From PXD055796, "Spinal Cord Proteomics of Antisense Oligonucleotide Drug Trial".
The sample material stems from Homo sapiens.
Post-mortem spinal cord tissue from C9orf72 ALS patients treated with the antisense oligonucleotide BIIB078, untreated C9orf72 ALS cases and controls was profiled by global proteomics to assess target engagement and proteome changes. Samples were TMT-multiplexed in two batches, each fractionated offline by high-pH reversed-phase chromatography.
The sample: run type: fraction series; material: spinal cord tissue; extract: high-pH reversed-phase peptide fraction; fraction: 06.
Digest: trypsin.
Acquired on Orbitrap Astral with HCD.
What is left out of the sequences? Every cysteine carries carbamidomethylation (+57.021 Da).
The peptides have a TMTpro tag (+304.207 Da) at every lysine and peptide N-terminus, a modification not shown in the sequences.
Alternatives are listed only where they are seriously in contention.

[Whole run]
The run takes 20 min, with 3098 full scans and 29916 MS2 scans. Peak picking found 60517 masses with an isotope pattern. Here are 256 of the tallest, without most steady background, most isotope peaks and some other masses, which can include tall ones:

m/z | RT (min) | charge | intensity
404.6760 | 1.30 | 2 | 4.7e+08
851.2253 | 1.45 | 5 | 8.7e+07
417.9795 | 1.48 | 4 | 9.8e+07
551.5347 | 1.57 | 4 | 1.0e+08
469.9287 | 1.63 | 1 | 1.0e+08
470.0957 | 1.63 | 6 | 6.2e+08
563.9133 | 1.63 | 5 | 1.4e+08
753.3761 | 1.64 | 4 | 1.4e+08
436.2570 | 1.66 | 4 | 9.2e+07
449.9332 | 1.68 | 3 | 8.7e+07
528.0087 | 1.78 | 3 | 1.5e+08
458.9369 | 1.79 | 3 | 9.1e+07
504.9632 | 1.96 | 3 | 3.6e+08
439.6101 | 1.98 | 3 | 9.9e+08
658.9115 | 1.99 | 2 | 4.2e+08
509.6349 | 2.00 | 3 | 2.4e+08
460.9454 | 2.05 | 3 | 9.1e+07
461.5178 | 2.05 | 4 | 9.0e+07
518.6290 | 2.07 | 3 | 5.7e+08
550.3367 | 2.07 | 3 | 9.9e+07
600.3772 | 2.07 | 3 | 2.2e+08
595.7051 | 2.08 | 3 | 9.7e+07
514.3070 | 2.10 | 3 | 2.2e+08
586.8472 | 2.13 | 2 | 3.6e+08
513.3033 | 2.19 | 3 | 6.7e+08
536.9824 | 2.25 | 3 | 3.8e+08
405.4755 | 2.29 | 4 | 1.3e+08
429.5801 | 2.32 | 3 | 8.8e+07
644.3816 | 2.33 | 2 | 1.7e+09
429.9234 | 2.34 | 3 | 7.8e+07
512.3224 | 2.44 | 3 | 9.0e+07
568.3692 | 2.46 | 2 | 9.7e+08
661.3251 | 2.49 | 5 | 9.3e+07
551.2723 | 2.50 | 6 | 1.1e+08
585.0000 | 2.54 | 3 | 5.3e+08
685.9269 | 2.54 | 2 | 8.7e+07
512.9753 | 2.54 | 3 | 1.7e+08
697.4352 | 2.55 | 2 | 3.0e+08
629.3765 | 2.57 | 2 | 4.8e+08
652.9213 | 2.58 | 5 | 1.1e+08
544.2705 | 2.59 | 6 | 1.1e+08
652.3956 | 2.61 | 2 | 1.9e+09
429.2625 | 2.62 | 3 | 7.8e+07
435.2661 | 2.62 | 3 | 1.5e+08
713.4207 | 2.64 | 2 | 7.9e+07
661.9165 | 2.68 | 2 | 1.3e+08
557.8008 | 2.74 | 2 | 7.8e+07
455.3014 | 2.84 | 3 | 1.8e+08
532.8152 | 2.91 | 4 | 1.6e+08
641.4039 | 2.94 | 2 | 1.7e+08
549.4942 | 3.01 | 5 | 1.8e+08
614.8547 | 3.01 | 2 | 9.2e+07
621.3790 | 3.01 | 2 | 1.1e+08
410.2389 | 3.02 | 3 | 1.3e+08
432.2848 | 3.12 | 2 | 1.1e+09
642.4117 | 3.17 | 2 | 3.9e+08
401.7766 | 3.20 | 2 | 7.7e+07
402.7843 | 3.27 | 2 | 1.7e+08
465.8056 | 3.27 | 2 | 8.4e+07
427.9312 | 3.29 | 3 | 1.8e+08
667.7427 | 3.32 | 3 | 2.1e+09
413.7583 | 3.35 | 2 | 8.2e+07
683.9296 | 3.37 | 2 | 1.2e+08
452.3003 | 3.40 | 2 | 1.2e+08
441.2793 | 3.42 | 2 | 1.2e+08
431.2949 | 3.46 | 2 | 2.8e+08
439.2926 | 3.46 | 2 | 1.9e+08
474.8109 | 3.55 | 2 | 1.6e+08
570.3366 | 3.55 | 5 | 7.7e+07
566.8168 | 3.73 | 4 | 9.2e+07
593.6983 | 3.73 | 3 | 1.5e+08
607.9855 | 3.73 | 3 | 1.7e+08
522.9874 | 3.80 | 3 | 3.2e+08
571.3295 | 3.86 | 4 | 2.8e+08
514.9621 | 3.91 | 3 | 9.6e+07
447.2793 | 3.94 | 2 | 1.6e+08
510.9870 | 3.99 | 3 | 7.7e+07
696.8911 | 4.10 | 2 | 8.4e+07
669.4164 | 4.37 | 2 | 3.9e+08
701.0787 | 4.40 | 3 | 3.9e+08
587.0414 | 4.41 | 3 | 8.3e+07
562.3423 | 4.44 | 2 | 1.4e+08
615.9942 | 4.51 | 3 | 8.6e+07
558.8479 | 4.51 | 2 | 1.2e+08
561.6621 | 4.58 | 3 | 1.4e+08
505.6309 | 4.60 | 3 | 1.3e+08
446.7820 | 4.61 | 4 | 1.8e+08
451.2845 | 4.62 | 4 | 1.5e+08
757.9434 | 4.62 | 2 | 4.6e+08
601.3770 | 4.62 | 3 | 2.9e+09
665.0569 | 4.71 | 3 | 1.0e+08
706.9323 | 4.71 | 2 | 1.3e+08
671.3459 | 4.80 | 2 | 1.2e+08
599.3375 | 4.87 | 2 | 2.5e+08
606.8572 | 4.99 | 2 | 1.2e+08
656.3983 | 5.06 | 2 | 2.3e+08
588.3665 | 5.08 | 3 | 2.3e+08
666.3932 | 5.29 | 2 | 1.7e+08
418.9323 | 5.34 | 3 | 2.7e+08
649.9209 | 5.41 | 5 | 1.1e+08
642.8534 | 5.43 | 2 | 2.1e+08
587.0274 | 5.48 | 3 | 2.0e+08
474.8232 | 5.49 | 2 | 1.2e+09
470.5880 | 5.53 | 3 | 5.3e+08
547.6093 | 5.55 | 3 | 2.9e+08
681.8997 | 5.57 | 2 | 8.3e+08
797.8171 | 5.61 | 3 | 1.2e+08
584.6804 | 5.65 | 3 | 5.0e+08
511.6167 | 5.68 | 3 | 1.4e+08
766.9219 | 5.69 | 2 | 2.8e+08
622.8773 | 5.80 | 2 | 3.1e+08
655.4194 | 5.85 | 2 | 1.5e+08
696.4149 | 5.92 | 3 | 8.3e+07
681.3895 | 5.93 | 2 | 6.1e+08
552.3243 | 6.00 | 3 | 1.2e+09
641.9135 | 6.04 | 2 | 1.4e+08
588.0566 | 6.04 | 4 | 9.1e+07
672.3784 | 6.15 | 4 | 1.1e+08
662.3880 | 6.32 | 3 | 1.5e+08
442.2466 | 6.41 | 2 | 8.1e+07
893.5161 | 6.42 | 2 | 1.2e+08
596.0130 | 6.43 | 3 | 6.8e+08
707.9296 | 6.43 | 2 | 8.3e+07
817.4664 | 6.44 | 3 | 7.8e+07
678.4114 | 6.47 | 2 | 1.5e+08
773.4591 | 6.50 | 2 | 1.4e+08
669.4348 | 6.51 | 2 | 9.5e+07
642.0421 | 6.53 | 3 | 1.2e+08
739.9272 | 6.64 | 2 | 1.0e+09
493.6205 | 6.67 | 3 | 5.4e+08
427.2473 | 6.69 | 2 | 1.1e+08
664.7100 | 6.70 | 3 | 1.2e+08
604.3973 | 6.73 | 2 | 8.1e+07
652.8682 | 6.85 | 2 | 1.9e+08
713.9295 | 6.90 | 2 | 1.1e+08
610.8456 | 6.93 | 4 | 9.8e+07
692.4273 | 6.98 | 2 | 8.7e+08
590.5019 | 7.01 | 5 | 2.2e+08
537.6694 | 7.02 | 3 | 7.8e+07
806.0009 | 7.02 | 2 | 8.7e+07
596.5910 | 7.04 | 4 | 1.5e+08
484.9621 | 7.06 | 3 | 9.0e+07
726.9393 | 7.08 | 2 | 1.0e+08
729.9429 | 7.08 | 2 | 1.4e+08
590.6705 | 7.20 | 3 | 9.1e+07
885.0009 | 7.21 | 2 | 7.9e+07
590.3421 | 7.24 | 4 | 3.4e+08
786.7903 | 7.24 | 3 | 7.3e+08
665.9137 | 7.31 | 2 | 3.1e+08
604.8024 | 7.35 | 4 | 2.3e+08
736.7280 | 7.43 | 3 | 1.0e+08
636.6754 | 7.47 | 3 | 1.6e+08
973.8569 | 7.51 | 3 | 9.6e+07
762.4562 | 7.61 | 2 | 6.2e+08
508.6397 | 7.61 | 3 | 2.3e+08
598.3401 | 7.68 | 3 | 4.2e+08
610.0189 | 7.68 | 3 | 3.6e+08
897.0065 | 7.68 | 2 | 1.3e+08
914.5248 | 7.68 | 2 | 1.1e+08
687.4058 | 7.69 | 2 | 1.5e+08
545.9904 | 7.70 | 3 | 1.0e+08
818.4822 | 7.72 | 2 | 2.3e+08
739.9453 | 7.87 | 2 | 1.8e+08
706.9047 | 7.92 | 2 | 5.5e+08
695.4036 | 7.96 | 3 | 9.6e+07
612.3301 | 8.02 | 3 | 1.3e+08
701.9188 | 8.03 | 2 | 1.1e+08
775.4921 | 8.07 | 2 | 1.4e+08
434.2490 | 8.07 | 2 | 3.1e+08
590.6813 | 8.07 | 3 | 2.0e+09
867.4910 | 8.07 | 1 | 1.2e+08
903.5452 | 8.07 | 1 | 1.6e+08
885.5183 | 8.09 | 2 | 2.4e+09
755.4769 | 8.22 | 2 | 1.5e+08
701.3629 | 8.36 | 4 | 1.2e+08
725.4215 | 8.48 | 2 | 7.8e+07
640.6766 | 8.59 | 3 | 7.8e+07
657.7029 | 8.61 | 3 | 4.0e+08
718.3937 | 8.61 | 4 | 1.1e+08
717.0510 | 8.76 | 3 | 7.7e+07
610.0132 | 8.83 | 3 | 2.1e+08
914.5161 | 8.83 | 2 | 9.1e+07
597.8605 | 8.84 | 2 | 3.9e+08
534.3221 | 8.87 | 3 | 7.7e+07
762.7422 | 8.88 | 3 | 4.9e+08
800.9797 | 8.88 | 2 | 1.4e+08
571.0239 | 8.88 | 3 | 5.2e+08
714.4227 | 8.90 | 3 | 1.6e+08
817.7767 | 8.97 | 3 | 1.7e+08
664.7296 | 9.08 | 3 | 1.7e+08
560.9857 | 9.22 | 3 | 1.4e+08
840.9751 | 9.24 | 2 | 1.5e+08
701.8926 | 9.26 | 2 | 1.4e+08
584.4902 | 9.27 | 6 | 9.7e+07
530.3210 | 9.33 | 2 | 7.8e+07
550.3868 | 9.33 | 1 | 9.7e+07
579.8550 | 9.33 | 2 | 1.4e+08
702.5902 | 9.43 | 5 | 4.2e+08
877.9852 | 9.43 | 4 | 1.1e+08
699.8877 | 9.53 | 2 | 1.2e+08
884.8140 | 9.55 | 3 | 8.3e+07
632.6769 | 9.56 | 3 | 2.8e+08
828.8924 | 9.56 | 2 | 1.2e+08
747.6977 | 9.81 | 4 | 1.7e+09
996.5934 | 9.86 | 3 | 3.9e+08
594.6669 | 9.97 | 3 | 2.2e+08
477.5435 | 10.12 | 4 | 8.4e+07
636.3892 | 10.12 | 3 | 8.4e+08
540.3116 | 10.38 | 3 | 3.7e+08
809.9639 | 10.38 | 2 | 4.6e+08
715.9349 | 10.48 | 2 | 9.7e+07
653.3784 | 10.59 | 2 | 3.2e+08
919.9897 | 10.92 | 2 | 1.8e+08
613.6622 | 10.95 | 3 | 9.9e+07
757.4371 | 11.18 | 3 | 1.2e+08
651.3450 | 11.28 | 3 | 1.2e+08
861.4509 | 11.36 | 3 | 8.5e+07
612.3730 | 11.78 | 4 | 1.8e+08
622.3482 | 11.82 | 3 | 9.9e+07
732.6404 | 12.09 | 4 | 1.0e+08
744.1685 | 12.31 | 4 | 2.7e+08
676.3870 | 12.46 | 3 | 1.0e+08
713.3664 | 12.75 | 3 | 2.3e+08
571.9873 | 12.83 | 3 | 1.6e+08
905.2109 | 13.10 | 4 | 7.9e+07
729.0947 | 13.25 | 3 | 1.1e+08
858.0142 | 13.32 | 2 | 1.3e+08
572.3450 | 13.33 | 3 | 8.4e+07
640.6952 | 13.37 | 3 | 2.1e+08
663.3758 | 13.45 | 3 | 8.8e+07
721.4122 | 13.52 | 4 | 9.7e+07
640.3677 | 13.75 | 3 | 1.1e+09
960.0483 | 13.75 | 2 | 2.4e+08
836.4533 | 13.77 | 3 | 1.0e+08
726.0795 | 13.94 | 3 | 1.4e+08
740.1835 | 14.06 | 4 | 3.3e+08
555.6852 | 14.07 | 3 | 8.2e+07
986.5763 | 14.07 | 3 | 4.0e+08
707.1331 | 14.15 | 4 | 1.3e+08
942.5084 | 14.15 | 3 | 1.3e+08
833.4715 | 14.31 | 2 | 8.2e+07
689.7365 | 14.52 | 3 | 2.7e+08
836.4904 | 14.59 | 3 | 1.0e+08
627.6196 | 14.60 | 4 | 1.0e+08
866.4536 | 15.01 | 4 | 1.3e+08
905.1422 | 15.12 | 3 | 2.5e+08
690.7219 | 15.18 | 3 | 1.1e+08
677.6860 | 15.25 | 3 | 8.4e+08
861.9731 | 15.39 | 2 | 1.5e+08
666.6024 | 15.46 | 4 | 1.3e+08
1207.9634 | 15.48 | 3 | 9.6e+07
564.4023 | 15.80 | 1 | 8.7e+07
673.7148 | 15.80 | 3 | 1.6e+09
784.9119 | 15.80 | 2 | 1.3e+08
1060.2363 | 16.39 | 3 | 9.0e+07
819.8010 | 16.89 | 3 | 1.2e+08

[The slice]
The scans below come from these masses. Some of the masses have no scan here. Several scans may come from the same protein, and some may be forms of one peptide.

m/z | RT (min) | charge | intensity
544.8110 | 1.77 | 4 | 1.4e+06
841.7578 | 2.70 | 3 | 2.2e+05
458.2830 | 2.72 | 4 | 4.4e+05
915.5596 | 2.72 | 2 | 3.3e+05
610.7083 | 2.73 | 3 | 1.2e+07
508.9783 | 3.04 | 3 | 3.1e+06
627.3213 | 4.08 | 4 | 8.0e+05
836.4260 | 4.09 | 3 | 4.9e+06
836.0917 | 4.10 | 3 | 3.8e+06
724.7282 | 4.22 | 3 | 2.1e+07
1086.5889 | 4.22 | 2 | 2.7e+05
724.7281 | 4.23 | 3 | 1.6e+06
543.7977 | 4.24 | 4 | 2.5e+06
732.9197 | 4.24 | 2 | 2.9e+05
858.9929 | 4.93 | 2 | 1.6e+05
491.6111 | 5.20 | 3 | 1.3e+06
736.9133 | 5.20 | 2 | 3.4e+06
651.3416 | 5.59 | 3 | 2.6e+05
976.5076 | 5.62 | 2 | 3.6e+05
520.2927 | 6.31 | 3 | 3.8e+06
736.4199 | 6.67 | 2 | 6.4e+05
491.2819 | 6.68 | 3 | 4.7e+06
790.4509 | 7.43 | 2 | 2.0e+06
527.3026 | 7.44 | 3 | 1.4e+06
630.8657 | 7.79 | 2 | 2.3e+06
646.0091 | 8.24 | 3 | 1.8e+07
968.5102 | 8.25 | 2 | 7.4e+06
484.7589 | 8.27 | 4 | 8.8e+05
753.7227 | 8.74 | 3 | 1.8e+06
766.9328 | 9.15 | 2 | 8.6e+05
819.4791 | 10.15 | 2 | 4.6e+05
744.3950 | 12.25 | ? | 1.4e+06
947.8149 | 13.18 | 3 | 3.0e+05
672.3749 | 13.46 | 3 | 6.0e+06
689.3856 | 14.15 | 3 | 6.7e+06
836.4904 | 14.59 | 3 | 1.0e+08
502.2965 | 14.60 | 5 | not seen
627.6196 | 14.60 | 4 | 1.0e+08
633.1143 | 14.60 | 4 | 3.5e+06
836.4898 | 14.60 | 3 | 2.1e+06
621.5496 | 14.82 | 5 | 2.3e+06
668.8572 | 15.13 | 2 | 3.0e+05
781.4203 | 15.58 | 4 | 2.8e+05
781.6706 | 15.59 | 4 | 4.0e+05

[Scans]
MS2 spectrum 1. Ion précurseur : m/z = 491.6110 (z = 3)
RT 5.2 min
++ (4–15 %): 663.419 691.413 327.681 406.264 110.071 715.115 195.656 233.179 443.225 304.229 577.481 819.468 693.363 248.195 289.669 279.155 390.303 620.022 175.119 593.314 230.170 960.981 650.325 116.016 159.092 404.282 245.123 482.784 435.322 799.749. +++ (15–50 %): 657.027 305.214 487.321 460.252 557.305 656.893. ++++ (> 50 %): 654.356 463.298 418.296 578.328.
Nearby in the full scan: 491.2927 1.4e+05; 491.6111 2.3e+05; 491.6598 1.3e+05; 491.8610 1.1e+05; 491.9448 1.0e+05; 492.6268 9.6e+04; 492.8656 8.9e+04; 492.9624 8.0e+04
Proposed sequence: ICLQPPPTSR
How sure: near certain
Source protein: Valine--tRNA ligase (VARS1, P26640)
Peak annotations:
175.119 y1
245.123 y2-NH3
279.155 y5^2
305.214 intact tag
327.681 y6^2
390.303 a1
418.296 b1
443.225 y4-NH3
460.252 y4
557.305 y5
578.328 b2
654.356 y6
663.419 a3
691.413 b3
819.468 b4

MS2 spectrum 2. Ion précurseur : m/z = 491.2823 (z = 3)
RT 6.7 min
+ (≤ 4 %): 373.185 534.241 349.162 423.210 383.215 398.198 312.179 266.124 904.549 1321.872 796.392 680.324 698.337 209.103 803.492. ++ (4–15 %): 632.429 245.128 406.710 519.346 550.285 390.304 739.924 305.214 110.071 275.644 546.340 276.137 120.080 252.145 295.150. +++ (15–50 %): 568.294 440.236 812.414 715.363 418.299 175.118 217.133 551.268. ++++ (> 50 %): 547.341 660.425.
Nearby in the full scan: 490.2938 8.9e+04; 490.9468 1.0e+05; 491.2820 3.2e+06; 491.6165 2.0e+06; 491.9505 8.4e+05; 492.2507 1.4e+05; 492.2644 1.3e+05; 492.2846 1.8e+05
Proposed sequence: LELPFQGAHR
How sure: near certain
Source protein: Myelin-associated glycoprotein (MAG, P20916)
Peak annotations:
110.071 Imm-H
120.080 Imm-F
175.118 y1
209.103 internal AH
217.133 internal PF-CO
245.128 internal PF
266.124 internal GAH
276.137 y5-NH3^2
295.150 y2-NH3
305.214 intact tag
312.179 y2
373.185 internal PFQ
383.215 y3
390.304 a1
398.198 y7-NH3^2
406.710 y7^2
418.299 b1
423.210 y4-NH3
440.236 y4
519.346 a2
547.341 b2
551.268 y5-NH3
568.294 y5
632.429 a3
660.425 b3
698.337 y6-NH3
715.363 y6
812.414 y7
904.549 b5

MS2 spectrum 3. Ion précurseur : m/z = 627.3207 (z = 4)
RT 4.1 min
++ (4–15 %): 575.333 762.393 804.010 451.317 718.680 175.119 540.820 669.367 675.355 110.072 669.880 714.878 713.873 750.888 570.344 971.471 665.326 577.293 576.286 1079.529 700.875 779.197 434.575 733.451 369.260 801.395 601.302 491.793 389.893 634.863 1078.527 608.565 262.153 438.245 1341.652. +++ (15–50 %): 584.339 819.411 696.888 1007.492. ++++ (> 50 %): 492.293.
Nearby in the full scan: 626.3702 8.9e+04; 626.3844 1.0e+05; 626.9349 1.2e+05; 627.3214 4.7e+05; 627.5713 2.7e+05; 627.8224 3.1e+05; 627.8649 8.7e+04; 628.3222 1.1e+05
Proposed sequence: KMDPSTCASTGSVQWSR
How sure: near certain
Source protein: Disintegrin and metalloproteinase domain-containing protein 10 (ADAM10, O14672)
Peak annotations:
175.119 y1
262.153 y2
369.260 b1^2
492.293 b3^2
540.820 b4^2
575.333 b5-H2O^2
576.286 y4
584.339 b5^2
634.863 b6^2
675.355 y5
714.878 b7^2
762.393 y6
801.395 y7-H2O
819.411 y7
1007.492 y9
1078.527 y10
1079.529 y10 13C

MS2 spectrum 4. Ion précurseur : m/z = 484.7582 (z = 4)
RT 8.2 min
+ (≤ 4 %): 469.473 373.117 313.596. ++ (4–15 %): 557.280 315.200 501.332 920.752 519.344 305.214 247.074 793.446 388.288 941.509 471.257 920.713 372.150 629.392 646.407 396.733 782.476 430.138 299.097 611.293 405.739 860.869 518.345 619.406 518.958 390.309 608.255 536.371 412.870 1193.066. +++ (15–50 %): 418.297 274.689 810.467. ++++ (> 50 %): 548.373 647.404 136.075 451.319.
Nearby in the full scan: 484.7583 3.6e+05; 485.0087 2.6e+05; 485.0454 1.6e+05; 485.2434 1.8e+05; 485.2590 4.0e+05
Proposed sequence: LTQYMDGSGMPK
How sure: near certain
Source protein: Calcium/calmodulin-dependent protein kinase type II subunit delta (CAMK2D, Q13557)
Peak annotations:
136.075 Imm-Y
247.074 internal MD
274.689 y2^2
305.214 intact tag
418.297 b1
451.319 y1
501.332 b2-H2O
519.344 b2
548.373 y2
619.406 a3
629.392 b3-H2O
647.404 b3
782.476 a4
793.446 b4-NH3
810.467 b4
941.509 b5

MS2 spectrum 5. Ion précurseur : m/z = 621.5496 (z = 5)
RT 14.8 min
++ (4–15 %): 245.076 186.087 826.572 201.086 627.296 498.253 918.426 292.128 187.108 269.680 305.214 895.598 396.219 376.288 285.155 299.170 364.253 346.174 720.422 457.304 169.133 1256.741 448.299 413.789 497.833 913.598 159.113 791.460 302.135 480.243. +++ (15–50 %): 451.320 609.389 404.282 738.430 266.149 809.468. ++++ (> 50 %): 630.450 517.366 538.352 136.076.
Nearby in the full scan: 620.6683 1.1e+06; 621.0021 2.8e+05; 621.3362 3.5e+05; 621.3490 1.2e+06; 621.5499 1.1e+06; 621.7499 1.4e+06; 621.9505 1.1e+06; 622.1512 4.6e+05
Proposed sequence: VILPVSVDEYQVGQLYSVAEASK picked at isotope +1
How sure: near certain
Source protein: Phosphatidylinositol transfer protein alpha isoform (PITPNA, Q00169)
Peak annotations:
136.076 Imm-Y
159.113 internal VS-CO
186.087 internal GQ
187.108 internal VS
201.086 internal AE
245.076 internal DE
269.680 y2^2
285.155 internal QVG
292.128 internal YQ
299.170 internal GQL
302.135 internal SVD
305.214 intact tag
376.288 a1
404.282 b1
451.320 y1
498.253 internal PVSVD
517.366 b2
538.352 y2
609.389 y3
627.296 internal PVSVDE
630.450 b3
720.422 y4-H2O
738.430 y4
791.460 y5-H2O
809.468 y5
826.572 b5
895.598 b6-H2O
913.598 b6
1256.741 b9

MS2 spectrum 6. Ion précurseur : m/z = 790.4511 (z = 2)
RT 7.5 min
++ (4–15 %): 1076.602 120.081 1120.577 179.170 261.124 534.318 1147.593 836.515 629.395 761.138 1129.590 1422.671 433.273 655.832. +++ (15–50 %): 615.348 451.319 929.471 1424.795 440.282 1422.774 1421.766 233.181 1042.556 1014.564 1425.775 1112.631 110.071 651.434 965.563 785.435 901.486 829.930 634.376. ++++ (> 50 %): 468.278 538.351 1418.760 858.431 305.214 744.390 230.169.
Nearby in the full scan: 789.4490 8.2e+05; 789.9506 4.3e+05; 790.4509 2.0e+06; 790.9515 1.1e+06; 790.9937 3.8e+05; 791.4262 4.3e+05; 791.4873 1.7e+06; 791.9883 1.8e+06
Proposed sequence: YFENALSK
How sure: near certain
Source protein: Calcium/calmodulin-dependent protein kinase type II subunit delta (CAMK2D, Q13557)
Peak annotations:
120.081 Imm-F
305.214 intact tag
440.282 a1
451.319 y1
468.278 b1
538.351 y2
615.348 b2
651.434 y3
744.390 b3
836.515 y5
858.431 b4
929.471 b5
965.563 y6
1014.564 a6
1042.556 b6
1112.631 y7
1129.590 b7

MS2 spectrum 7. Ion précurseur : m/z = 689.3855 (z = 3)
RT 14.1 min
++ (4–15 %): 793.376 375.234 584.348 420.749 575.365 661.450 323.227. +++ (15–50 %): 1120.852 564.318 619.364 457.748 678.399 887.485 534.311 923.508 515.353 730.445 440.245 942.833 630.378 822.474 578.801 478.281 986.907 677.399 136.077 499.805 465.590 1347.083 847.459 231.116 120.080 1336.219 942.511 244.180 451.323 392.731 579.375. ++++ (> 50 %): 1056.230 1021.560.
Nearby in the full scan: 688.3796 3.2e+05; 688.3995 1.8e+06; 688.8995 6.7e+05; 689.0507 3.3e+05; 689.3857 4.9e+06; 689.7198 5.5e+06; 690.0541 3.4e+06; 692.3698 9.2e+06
Proposed sequence: PLDSQSIYQLIEISR
How sure: likely
Source protein: Secretogranin-2 (SCG2, P13521), if the peptide is right
Peak annotations:
136.077 Imm-Y
375.234 y3
420.749 y7-H2O^2
515.353 b2
630.378 b3
730.445 y6
1021.560 y8

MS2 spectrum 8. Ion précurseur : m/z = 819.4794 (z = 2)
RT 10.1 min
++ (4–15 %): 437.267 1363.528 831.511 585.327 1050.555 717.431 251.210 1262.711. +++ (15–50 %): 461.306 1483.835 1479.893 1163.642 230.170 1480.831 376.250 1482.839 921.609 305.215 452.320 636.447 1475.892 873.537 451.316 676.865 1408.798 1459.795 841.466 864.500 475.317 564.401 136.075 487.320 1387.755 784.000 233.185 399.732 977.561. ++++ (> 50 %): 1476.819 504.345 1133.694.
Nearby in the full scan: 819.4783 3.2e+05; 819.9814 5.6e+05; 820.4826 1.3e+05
Proposed sequence: AVLGEVVLYSGAR
How sure: very likely
Source protein: Valine--tRNA ligase (VARS1, P26640)
Peak annotations:
136.075 Imm-Y
305.215 intact tag
376.250 b1
475.317 b2
864.500 y8
873.537 b6
1050.555 y10
1163.642 y11
1262.711 y12

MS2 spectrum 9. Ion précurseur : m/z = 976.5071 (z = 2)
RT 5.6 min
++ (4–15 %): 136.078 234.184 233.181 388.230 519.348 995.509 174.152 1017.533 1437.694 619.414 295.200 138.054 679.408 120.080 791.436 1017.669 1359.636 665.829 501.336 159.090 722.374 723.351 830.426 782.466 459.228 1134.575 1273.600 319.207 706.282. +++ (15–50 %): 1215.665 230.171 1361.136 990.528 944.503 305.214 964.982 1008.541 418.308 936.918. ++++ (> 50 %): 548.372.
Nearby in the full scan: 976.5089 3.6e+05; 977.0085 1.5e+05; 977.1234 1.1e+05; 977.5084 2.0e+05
Proposed sequence: LTQYM(+15.99)DGSGMPK
How sure: very likely
Source protein: Calcium/calmodulin-dependent protein kinase type II subunit delta (CAMK2D, Q13557)
Peak annotations:
136.078 Imm-Y
305.214 intact tag
501.336 b2-H2O
519.348 b2
548.372 y2
619.414 a3
679.408 y3
944.503 parent-CH4SO^2
995.509 y7
1273.600 b9
1437.694 b11-CH4SO

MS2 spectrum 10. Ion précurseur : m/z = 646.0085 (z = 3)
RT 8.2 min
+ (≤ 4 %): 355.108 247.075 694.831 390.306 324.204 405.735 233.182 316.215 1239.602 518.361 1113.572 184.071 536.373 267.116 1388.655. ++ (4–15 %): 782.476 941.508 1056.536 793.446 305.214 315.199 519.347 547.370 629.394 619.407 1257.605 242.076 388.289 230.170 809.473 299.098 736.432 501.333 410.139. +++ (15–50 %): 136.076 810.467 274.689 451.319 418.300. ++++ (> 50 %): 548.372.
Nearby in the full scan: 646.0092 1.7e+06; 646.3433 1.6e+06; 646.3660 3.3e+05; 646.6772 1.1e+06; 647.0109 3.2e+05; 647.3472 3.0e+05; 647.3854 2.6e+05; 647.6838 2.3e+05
Same neutral mass as scan 4, in a different charge state and at about the same time. Shared peaks include scan 4's b1, b2, b4, b5, y1, y2 and y2^2.
Proposed sequence: LTQYMDGSGMPK
How sure: near certain
Source protein: Calcium/calmodulin-dependent protein kinase type II subunit delta (CAMK2D, Q13557)
Peak annotations:
136.076 Imm-Y
247.075 internal MD
274.689 y2^2
305.214 intact tag
390.306 a1
410.139 internal YMD
418.300 b1
451.319 y1
501.333 b2-H2O
519.347 b2
548.372 y2
619.407 a3
629.394 b3-H2O
736.432 y4
782.476 a4
793.446 b4-NH3
810.467 b4
941.508 b5
1056.536 b6
1239.602 b9-H2O
1257.605 b9
1388.655 b10

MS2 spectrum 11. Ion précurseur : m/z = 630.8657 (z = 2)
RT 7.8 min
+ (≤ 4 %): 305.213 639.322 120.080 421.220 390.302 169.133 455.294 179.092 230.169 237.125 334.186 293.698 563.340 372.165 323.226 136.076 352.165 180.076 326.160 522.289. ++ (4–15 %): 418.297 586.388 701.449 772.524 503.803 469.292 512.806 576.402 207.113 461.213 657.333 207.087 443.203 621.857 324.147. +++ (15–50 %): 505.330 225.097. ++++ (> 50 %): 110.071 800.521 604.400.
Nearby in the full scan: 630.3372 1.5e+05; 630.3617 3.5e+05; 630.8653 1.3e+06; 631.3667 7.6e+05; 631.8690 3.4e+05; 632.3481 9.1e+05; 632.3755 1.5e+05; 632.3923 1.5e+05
Proposed sequence: ISVPVHSFA
How sure: near certain
Source protein: Peripherin (PRPH, P41219)
Peak annotations:
110.071 Imm-H
120.080 Imm-F
207.087 internal HS-H2O
225.097 internal HS
237.125 y2
305.213 intact tag
334.186 internal PVH
372.165 internal HSF
390.302 a1
418.297 b1
421.220 internal PVHS
443.203 y4-H2O
461.213 y4
469.292 b6^2
503.803 b7-H2O^2
505.330 b2
512.806 b7^2
576.402 a3
586.388 b3-H2O
604.400 b3
621.857 parent-H2O^2
639.322 y6-H2O
657.333 y6
701.449 b4
772.524 a5
800.521 b5

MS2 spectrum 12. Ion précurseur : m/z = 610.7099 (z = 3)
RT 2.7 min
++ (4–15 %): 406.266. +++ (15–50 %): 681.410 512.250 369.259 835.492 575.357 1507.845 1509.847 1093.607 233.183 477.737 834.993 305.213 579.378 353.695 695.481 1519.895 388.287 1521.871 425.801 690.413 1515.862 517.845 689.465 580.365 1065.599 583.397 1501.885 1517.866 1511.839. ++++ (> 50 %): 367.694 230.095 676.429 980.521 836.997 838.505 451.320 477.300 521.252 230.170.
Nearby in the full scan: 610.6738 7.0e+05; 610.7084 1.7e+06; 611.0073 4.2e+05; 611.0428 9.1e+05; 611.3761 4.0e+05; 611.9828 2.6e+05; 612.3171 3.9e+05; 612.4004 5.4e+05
Proposed sequence: KLPSDTEK
How sure: near certain
Source protein: Reticulon-4 (RTN4, Q9NQC3)
Peak annotations:
305.213 intact tag
369.259 b1^2
425.801 b2^2
451.320 y1
517.845 b4^2
575.357 b5^2
580.365 y2
681.410 y3
690.413 b7^2
980.521 y6
1093.607 y7

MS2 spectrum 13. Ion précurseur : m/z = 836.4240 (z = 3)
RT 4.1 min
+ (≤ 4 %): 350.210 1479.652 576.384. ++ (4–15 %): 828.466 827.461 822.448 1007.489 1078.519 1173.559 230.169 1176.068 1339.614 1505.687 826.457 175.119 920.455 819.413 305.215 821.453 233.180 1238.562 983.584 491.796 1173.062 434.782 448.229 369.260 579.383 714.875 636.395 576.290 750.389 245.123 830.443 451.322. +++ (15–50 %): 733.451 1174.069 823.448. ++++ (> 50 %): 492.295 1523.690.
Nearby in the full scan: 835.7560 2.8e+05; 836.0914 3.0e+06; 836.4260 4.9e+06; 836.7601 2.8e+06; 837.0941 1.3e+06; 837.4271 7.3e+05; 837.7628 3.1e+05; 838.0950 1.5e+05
Proposed sequence: KMDPSTCASTGSVQWSR picked at isotope +1
How sure: near certain
Source protein: Disintegrin and metalloproteinase domain-containing protein 10 (ADAM10, O14672)
Peak annotations:
175.119 y1
245.123 y2-NH3
305.215 intact tag
369.260 b1^2
434.782 b2^2
448.229 y3
492.295 b3^2
576.290 y4
714.875 b7^2
750.389 b8^2
819.413 y7
920.455 y8
983.584 b3
1007.489 y9
1078.519 y10
1238.562 y11
1339.614 y12
1505.687 y14-H2O
1523.690 y14

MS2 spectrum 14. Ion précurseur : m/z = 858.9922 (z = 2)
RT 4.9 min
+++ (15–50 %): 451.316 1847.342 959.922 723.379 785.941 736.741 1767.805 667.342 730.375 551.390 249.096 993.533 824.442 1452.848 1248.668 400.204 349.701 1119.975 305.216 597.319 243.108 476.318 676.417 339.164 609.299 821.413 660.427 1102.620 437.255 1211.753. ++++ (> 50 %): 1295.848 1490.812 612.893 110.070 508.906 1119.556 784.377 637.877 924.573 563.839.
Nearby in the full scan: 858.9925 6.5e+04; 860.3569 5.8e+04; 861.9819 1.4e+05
Proposed sequence: CSGALTVSSVK
How sure: very likely
Source protein: NBAS subunit of NRZ tethering complex (NBAS, A2RRP1)
Peak annotations:
305.216 intact tag
437.255 a1
451.316 y1
609.299 b3
924.573 y6
993.533 b7
1248.668 b10-H2O

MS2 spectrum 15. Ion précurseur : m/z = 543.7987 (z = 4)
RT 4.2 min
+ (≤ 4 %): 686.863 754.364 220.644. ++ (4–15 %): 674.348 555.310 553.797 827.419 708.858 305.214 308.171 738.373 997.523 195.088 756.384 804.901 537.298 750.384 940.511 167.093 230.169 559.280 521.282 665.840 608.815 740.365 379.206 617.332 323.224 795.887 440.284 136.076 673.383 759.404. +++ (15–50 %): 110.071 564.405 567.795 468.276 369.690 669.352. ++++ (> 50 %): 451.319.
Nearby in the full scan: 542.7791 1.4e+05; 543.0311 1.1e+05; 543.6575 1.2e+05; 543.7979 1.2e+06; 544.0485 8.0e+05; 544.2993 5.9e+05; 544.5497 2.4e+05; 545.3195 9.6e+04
Proposed sequence: YSNSALGHVNCTIK
How sure: near certain
Source protein: Reticulon-4 (RTN4, Q9NQC3)
Peak annotations:
110.071 Imm-H
136.076 Imm-Y
167.093 internal GH-CO
195.088 internal GH
305.214 intact tag
308.171 internal LGH
379.206 internal ALGH
440.284 a1
451.319 y1
468.276 b1
537.298 b2-H2O
555.310 b2
559.280 b8-NH3^2
564.405 y2
567.795 b8^2
608.815 b9-NH3^2
617.332 b9^2
665.840 b10-NH3^2
669.352 b3
673.383 y9^2
674.348 b10^2
738.373 b4-H2O
754.364 b11^2
756.384 b4
795.887 b12-H2O^2
804.901 b12^2
827.419 b5
940.511 b6
997.523 b7

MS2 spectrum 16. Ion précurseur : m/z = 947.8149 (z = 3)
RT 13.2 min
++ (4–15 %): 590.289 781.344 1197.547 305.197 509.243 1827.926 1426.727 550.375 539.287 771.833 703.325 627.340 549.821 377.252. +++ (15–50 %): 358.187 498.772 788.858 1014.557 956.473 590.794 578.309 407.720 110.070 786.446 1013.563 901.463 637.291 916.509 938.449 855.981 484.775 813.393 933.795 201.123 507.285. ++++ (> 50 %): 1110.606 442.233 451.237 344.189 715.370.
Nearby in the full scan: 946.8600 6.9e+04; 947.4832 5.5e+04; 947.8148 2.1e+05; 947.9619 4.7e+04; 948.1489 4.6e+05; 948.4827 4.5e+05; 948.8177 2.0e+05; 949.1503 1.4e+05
Proposed sequence: EGSHVSLLCGADSNPPPLLTWMR
How sure: very likely
Source protein: Myelin-associated glycoprotein (MAG, P20916)
Peak annotations:
110.070 Imm-H
201.123 internal SL
358.187 b4^2
407.720 b5^2
442.233 b6-H2O^2
451.237 b6^2
498.772 b7-H2O^2
507.285 y8^2
578.309 b3
715.370 b4
901.463 b6
916.509 y7
1013.563 y8
1014.557 b7
1110.606 y9
1426.727 y12

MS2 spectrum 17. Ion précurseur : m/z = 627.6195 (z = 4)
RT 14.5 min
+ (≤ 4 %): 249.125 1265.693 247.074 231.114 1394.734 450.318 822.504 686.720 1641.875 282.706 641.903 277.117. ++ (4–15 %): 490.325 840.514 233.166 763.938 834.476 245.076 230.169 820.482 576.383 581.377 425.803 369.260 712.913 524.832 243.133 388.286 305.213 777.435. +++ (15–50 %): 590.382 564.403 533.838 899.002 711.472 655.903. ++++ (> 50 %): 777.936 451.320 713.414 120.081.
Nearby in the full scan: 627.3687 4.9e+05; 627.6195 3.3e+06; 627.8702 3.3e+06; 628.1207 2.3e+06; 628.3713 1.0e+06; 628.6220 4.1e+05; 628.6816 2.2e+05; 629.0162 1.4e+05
Proposed sequence: KIESLMDEIEFLK
How sure: near certain
Source protein: Peripherin (PRPH, P41219)
Peak annotations:
120.081 Imm-F
243.133 internal IE
245.076 internal DE
247.074 internal MD
249.125 internal EF-CO
277.117 internal EF
282.706 y2^2
305.213 intact tag
369.260 b1^2
425.803 b2^2
451.320 y1
490.325 b3^2
524.832 b4-H2O^2
533.838 b4^2
564.403 y2
581.377 b5-H2O^2
590.382 b5^2
655.903 b6^2
711.472 y3
713.414 b7^2
777.936 b8^2
822.504 y4-H2O
834.476 b9^2
840.514 y4
899.002 b10^2

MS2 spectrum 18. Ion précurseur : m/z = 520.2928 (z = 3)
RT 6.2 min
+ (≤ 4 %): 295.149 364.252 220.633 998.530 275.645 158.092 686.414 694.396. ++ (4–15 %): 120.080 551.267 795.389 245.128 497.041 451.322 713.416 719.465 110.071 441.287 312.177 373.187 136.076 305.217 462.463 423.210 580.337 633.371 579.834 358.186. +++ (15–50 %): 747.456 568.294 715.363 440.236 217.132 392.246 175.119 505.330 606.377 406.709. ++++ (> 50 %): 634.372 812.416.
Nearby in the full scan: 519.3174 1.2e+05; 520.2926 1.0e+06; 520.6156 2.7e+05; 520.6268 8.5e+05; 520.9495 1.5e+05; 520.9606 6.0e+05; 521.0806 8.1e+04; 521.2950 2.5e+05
Compared with scan 2, this peptide measures about 87.03 Da heavier. The peaks in common include scan 2's y1, y2, y4, y5, y6, y7 and y7^2. Moved by the same mass: scan 2's b1 to 505.330 (b2 here), b2 to 634.372 (b3 here), b3 to 747.456 (b4 here).
Proposed sequence: SLELPFQGAHR
How sure: near certain
Source protein: Myelin-associated glycoprotein (MAG, P20916)
Peak annotations:
110.071 Imm-H
120.080 Imm-F
158.092 y1-NH3
175.119 y1
217.132 internal PF-CO
245.128 internal PF
295.149 y2-NH3
305.217 intact tag
312.177 y2
358.186 y6^2
364.252 a1
373.187 internal PFQ
392.246 b1
406.709 y7^2
423.210 y4-NH3
440.236 y4
505.330 b2
551.267 y5-NH3
568.294 y5
606.377 a3
634.372 b3
715.363 y6
719.465 a4
747.456 b4
795.389 y7-NH3
812.416 y7

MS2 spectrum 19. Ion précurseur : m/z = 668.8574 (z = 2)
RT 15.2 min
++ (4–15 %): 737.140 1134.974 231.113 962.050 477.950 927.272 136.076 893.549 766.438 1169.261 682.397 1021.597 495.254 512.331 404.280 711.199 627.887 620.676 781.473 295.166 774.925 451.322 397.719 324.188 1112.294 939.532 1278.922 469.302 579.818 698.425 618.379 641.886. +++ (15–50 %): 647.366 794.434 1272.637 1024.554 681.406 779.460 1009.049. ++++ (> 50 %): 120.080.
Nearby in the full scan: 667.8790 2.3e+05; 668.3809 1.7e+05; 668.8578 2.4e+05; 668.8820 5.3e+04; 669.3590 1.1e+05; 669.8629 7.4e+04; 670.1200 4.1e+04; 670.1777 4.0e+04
Proposed sequence: VENFFTLY
How sure: very likely
Source protein: Trafficking protein particle complex subunit 10 (TRAPPC10, P48553)
Peak annotations:
120.080 Imm-F
136.076 Imm-Y
295.166 y2
404.280 b1
647.366 b3
766.438 a4
794.434 b4
1024.554 b6-H2O

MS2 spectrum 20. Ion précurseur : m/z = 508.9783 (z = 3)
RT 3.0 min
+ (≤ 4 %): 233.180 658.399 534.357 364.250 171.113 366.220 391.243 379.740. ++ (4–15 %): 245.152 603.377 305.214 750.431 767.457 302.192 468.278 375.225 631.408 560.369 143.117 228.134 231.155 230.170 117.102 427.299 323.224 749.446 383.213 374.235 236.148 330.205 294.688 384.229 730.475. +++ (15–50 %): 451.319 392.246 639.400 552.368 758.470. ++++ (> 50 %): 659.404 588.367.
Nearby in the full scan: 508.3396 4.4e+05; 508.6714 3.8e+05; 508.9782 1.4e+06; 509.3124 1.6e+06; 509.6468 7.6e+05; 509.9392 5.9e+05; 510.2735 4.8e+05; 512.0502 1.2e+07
Proposed sequence: SPVAVQSTK
How sure: near certain
Source protein: Delta(3,5)-Delta(2,4)-dienoyl-CoA isomerase, mitochondrial (ECH1, Q13011)
Peak annotations:
143.117 internal VA-CO
171.113 internal VA
228.134 internal VQ
305.214 intact tag
364.250 a1
375.225 y4-H2O^2
384.229 y4^2
392.246 b1
451.319 y1
534.357 y2-H2O
552.368 y2
560.369 a3
588.367 b3
631.408 a4
639.400 y3
659.404 b4
730.475 a5
749.446 y4-H2O
750.431 y4-NH3
758.470 b5
767.457 y4

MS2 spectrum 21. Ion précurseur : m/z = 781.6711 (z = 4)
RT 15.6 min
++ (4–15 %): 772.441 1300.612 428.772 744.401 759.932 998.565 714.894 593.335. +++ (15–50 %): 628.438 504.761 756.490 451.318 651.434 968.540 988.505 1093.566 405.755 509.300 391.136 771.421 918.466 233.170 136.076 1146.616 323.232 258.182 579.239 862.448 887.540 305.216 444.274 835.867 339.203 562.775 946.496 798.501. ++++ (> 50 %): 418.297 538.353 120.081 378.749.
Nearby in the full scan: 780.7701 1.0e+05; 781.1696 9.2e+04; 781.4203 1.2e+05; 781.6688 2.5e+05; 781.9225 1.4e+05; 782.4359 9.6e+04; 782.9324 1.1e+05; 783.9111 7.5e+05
Proposed sequence: IPLQMEELSTAVYSNDDLFISK picked at isotope +2
How sure: very likely
Source protein: Reticulon-4 (RTN4, Q9NQC3)
Peak annotations:
120.081 Imm-F
136.076 Imm-Y
305.216 intact tag
339.203 internal PLQ
418.297 b1
451.318 y1
538.353 y2
628.438 b3
651.434 y3
756.490 b4
798.501 y4
887.540 b5
998.565 b6-H2O

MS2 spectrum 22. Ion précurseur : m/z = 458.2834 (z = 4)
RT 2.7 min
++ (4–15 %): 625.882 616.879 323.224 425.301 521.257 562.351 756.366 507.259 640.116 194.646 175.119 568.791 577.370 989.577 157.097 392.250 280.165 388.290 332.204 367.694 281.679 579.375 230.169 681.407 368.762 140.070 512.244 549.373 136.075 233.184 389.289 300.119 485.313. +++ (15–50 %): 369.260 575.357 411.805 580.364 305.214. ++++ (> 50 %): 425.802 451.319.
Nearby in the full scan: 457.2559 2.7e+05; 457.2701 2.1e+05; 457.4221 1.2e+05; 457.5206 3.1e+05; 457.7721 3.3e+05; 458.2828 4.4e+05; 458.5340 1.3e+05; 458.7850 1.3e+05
The same neutral mass as scan 12, at another charge and at about the same time. Recurring here: that scan's b1^2, b2^2, b5^2, y1, y2 and y3.
Proposed sequence: KLPSDTEK
How sure: near certain
Source protein: Reticulon-4 (RTN4, Q9NQC3)
Peak annotations:
281.679 y2-H2O^2
300.119 internal PSD
305.214 intact tag
332.204 y3-H2O^2
369.260 b1^2
425.802 b2^2
451.319 y1
562.351 y2-H2O
575.357 b5^2
580.364 y2
616.879 b6-H2O^2
625.882 b6^2
681.407 y3

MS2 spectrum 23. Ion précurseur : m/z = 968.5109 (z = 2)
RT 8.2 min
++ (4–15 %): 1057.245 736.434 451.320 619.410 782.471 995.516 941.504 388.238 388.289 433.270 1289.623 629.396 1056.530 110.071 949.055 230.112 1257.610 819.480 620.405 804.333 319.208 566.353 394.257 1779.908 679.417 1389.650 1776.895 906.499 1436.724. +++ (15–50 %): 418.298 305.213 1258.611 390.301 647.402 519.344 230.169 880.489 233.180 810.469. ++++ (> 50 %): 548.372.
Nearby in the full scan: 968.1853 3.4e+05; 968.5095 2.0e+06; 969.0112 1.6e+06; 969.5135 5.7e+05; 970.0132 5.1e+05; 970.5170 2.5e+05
Same neutral mass as scan 4, in a different charge state and at about the same time. Recurring here: that scan's b1, b2, b3, b4, b5, y1 and y2.
Proposed sequence: LTQYMDGSGMPK
How sure: near certain
Source protein: Calcium/calmodulin-dependent protein kinase type II subunit delta (CAMK2D, Q13557)
Peak annotations:
230.112 internal TQ
305.213 intact tag
390.301 a1
418.298 b1
451.320 y1
519.344 b2
548.372 y2
619.410 a3
629.396 b3-H2O
647.402 b3
679.417 y3
736.434 y4
782.471 a4
810.469 b4
880.489 y6
941.504 b5
995.516 y7
1056.530 b6
1257.610 b9
1289.623 y9

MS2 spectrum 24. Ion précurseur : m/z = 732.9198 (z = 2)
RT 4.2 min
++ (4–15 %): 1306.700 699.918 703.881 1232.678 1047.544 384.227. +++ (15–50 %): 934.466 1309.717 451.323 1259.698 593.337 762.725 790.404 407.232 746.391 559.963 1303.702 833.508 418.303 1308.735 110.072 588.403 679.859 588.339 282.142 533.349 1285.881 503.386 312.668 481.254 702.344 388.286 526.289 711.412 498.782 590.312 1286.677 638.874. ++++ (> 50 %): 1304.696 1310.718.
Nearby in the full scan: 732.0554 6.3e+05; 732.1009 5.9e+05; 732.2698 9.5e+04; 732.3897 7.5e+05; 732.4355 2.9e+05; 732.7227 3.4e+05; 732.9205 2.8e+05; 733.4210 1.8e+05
Proposed sequence: LLGSASPSSSVR
How sure: very likely
Source protein: Peripherin (PRPH, P41219)
Peak annotations:
418.303 b1
503.386 a2
588.403 b3
702.344 y7-NH3
790.404 y8
833.508 b6
934.466 y10
1047.544 y11

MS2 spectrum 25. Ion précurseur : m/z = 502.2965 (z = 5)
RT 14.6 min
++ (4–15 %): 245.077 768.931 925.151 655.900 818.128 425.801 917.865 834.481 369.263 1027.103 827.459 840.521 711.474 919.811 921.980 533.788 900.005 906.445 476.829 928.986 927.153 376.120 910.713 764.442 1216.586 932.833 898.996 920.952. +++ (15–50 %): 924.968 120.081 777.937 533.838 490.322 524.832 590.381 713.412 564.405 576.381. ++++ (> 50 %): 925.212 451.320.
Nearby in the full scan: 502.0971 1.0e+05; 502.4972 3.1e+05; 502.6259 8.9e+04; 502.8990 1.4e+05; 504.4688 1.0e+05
The same neutral mass as scan 17, at another charge and at about the same time. Shared peaks include scan 17's b7^2, b8^2, b9^2, b10^2, y1, y2, y3 and y4.
Proposed sequence: KIESLMDEIEFLK
How sure: near certain
Source protein: Peripherin (PRPH, P41219)
Peak annotations:
120.081 Imm-F
245.077 internal DE
369.263 b1^2
425.801 b2^2
451.320 y1
490.322 b3^2
524.832 b4-H2O^2
533.838 b4^2
564.405 y2
590.381 b5^2
655.900 b6^2
711.474 y3
713.412 b7^2
768.931 b8-H2O^2
777.937 b8^2
834.481 b9^2
840.521 y4
898.996 b10^2

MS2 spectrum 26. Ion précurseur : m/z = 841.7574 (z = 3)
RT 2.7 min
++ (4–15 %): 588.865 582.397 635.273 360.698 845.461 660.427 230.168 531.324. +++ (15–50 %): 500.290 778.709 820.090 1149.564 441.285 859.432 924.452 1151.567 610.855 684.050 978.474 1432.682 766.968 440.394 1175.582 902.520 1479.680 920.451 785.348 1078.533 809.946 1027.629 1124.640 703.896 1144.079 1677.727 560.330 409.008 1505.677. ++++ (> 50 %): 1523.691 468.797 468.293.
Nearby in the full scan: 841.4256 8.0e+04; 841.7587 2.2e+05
Proposed sequence: KM(+15.99)DPSTCASTGSVQWSR picked at isotope +1
How sure: likely
Source protein: Disintegrin and metalloproteinase domain-containing protein 10 (ADAM10, O14672), if the peptide is right
Peak annotations:
500.290 b3^2
820.090 parent-CH4SO^3
920.451 y8
924.452 b12^2
1078.533 y10
1505.677 y14-H2O
1523.691 y14

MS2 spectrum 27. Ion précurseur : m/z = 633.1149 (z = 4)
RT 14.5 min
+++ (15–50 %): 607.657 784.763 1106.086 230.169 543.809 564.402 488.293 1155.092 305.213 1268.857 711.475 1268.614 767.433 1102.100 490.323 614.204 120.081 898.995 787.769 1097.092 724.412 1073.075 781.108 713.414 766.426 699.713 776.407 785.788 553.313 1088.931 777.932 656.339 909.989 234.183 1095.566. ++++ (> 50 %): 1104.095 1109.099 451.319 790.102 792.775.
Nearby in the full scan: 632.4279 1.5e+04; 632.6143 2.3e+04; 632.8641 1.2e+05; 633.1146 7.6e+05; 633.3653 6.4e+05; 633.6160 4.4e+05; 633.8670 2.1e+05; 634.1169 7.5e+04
Compared with scan 17, this peptide measures about 21.98 Da heavier. Shared peaks include that scan's b3^2, b7^2, b8^2, y1, y2 and y3. Shifted by that mass, divided by the ion's charge: that scan's b10^2 to 909.989.
Proposed sequence: KIESLMDEIEFLK and a sodium ion in place of a proton (+21.982 Da), position not fixed by the fragments
How sure: very likely
Source protein: Peripherin (PRPH, P41219)
Peak annotations:
120.081 Imm-F
305.213 intact tag
451.319 y1
488.293 y5^2
490.323 b3^2
543.809 y6-H2O^2
564.402 y2
711.475 y3
713.414 b7^2
777.932 b8^2
909.989 b10^2

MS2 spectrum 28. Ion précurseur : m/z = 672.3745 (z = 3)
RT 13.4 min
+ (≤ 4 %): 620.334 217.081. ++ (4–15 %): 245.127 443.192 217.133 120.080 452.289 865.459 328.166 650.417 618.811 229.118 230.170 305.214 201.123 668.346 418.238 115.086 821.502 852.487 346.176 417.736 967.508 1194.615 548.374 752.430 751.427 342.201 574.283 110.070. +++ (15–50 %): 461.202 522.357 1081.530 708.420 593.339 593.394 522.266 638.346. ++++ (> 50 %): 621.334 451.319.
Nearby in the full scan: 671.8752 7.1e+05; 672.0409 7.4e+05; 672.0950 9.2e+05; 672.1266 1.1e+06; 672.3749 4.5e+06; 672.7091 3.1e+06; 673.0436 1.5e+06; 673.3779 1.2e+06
Proposed sequence: CGVPFTDLLDAAK
How sure: near certain
Source protein: AMP deaminase 2 (AMPD2, Q01433)
Peak annotations:
120.080 Imm-F
201.123 internal DL-CO
217.081 internal TD
217.133 internal PF-CO
229.118 internal DL
245.127 internal PF
305.214 intact tag
328.166 internal PFT-H2O
342.201 internal DLL
346.176 internal PFT
451.319 y1
461.202 internal PFTD
522.266 b2
522.357 y2
574.283 internal PFTDL
593.339 a3
593.394 y3
621.334 b3
708.420 y4
821.502 y5
865.459 b5
1081.530 b7
1194.615 b8

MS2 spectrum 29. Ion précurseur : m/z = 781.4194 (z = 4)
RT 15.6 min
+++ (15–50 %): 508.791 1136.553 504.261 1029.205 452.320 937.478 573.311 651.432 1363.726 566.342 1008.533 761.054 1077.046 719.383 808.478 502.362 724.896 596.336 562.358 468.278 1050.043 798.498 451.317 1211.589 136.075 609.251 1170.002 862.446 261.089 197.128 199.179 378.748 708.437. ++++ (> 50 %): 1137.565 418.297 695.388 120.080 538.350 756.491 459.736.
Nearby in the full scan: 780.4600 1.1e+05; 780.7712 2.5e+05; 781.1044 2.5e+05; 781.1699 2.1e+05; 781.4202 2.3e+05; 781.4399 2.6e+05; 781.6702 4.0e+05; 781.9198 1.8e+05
Proposed sequence: IPLQMEELSTAVYSNDDLFISK picked at isotope +1
How sure: very likely
Source protein: Reticulon-4 (RTN4, Q9NQC3)
Peak annotations:
120.080 Imm-F
136.075 Imm-Y
418.297 b1
451.317 y1
538.350 y2
651.432 y3
756.491 b4
798.498 y4

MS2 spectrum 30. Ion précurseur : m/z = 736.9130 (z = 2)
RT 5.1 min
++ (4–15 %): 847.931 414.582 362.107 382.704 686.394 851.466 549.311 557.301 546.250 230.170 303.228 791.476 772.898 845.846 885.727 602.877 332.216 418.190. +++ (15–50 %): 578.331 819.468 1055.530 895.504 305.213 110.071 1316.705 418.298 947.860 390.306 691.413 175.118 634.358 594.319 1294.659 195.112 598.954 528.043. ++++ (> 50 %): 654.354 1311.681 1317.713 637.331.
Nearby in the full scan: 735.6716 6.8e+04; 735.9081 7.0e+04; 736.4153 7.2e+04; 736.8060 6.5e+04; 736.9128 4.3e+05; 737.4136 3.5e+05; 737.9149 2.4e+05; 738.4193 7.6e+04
Same neutral mass as scan 1, at another charge and at about the same time. Shared peaks include that scan's b1, b2, b3, b4, y1, y5 and y6.
Proposed sequence: ICLQPPPTSR
How sure: near certain
Source protein: Valine--tRNA ligase (VARS1, P26640)
Peak annotations:
175.118 y1
195.112 internal PP
305.213 intact tag
382.704 y7-H2O^2
390.306 a1
418.298 b1
557.301 y5
578.331 b2
637.331 y6-NH3
654.354 y6
691.413 b3
791.476 a4
819.468 b4
895.504 y8
1055.530 y9

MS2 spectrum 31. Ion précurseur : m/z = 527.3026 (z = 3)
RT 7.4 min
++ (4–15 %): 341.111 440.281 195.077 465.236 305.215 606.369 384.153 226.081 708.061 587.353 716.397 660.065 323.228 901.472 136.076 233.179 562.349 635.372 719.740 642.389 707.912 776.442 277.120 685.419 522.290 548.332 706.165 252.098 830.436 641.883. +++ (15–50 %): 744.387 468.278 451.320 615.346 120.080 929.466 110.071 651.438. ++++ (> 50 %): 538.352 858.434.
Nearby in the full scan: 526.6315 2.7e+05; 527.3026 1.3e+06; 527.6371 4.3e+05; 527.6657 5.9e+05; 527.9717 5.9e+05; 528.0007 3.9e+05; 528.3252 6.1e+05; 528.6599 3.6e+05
Same neutral mass as scan 6, in a different charge state and at about the same time. Recurring here: that scan's b1, b2, b3, b4, b5, y1, y2 and y3.
Proposed sequence: YFENALSK
How sure: near certain
Source protein: Calcium/calmodulin-dependent protein kinase type II subunit delta (CAMK2D, Q13557)
Peak annotations:
120.080 Imm-F
136.076 Imm-Y
277.120 internal FE
305.215 intact tag
440.281 a1
451.320 y1
468.278 b1
538.352 y2
587.353 a2
615.346 b2
651.438 y3
716.397 a3
744.387 b3
830.436 a4
858.434 b4
901.472 a5
929.466 b5

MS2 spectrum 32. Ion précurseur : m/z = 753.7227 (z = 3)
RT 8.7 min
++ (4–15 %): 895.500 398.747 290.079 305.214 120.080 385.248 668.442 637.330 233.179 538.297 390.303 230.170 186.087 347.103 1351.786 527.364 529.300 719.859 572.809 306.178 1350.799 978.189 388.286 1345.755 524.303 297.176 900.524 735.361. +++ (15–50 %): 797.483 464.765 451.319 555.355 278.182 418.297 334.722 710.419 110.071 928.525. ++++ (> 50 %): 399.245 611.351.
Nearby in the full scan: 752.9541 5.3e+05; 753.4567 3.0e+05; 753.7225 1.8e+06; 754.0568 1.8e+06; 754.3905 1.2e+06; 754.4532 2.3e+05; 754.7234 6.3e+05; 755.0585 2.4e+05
Proposed sequence: LHLEMFCEGQVCK
How sure: near certain
Source protein: Retinoid-binding protein 7 (RBP7, Q96R05)
Peak annotations:
110.071 Imm-H
120.080 Imm-F
186.087 internal GQ
278.182 b2^2
290.079 internal CE
305.214 intact tag
306.178 y2^2
334.722 b3^2
347.103 internal CEG
390.303 a1
399.245 b4^2
418.297 b1
451.319 y1
464.765 b5^2
527.364 a2
529.300 b6-H2O^2
538.297 b6^2
555.355 b2
611.351 y2
668.442 b3
710.419 y3
797.483 b4
895.500 y5
900.524 a5
928.525 b5

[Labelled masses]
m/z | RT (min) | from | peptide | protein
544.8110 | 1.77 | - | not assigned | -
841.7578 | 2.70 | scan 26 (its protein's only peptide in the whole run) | KM(+15.99)DPSTCASTGSVQWSR picked at isotope +1 (uncertain) | ADAM10, if the peptide is right (rests on one peptide)
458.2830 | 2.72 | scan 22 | KLPSDTEK | RTN4
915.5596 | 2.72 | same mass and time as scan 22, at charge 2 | KLPSDTEK | RTN4
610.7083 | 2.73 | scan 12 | KLPSDTEK | RTN4
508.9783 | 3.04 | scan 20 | SPVAVQSTK | ECH1
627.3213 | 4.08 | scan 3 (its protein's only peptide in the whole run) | KMDPSTCASTGSVQWSR | ADAM10 (rests on one peptide)
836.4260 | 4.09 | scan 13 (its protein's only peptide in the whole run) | KMDPSTCASTGSVQWSR picked at isotope +1 | ADAM10 (rests on one peptide)
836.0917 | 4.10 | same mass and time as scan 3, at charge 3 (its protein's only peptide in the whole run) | KMDPSTCASTGSVQWSR | ADAM10 (rests on one peptide)
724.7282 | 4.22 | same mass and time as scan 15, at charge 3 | YSNSALGHVNCTIK | RTN4
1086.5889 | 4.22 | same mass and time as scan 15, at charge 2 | YSNSALGHVNCTIK | RTN4
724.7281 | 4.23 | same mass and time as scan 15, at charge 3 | YSNSALGHVNCTIK | RTN4
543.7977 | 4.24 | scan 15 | YSNSALGHVNCTIK | RTN4
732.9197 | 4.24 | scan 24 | LLGSASPSSSVR | PRPH
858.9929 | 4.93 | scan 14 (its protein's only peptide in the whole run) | CSGALTVSSVK | NBAS (rests on one peptide)
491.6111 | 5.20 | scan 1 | ICLQPPPTSR | VARS1
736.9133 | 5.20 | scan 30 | ICLQPPPTSR | VARS1
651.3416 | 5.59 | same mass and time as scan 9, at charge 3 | LTQYM(+15.99)DGSGMPK | CAMK2D
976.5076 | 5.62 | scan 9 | LTQYM(+15.99)DGSGMPK | CAMK2D
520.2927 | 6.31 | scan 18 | SLELPFQGAHR | MAG
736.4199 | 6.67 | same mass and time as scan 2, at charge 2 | LELPFQGAHR | MAG
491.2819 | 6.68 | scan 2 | LELPFQGAHR | MAG
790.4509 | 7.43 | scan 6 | YFENALSK | CAMK2D
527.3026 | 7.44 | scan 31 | YFENALSK | CAMK2D
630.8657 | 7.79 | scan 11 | ISVPVHSFA | PRPH
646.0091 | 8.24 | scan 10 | LTQYMDGSGMPK | CAMK2D
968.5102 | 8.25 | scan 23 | LTQYMDGSGMPK | CAMK2D
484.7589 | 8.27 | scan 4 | LTQYMDGSGMPK | CAMK2D
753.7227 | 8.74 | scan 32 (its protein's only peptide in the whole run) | LHLEMFCEGQVCK | RBP7 (rests on one peptide)
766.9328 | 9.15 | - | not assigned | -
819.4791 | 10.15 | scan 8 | AVLGEVVLYSGAR | VARS1
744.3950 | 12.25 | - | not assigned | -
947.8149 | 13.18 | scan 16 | EGSHVSLLCGADSNPPPLLTWMR | MAG
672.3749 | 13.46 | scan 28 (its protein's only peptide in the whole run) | CGVPFTDLLDAAK | AMPD2 (rests on one peptide)
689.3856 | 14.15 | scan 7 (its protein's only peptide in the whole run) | PLDSQSIYQLIEISR (uncertain) | SCG2, if the peptide is right (rests on one peptide)
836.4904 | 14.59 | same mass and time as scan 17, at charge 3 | KIESLMDEIEFLK | PRPH
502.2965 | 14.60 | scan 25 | KIESLMDEIEFLK | PRPH
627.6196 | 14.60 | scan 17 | KIESLMDEIEFLK | PRPH
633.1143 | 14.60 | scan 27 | KIESLMDEIEFLK and a sodium ion in place of a proton (+21.982 Da), position not fixed by the fragments | PRPH
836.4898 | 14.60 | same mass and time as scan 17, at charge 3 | KIESLMDEIEFLK | PRPH
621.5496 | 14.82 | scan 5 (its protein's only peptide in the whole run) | VILPVSVDEYQVGQLYSVAEASK picked at isotope +1 | PITPNA (rests on one peptide)
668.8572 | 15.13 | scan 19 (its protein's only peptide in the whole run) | VENFFTLY | TRAPPC10 (rests on one peptide)
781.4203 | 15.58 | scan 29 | IPLQMEELSTAVYSNDDLFISK picked at isotope +1 | RTN4
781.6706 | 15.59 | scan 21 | IPLQMEELSTAVYSNDDLFISK picked at isotope +2 | RTN4

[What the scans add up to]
- Scans 1, 8 and 30: 2 peptides of Valine--tRNA ligase (VARS1, P26640). These scans cover residues 40-49 and 202-214 of its 1264 residues.
- Scans 2, 16 and 18: 3 peptides of Myelin-associated glycoprotein (MAG, P20916). These scans cover residues 253-275 and 498-508 of its 626 residues.
- Scans 4, 6, 9, 10, 23 and 31: 2 peptides of Calcium/calmodulin-dependent protein kinase type II subunit delta (CAMK2D, Q13557). These scans cover residues 398-405 and 434-445 of its 499 residues.
- Scans 11, 17, 24, 25 and 27: 3 peptides of Peripherin (PRPH, P41219). These scans cover residues 45-56, 217-229 and 407-415 of its 470 residues.
- Scans 12, 15, 21, 22 and 29: 3 peptides of Reticulon-4 (RTN4, Q9NQC3). These scans cover residues 828-849, 980-987 and 1091-1104 of its 1192 residues.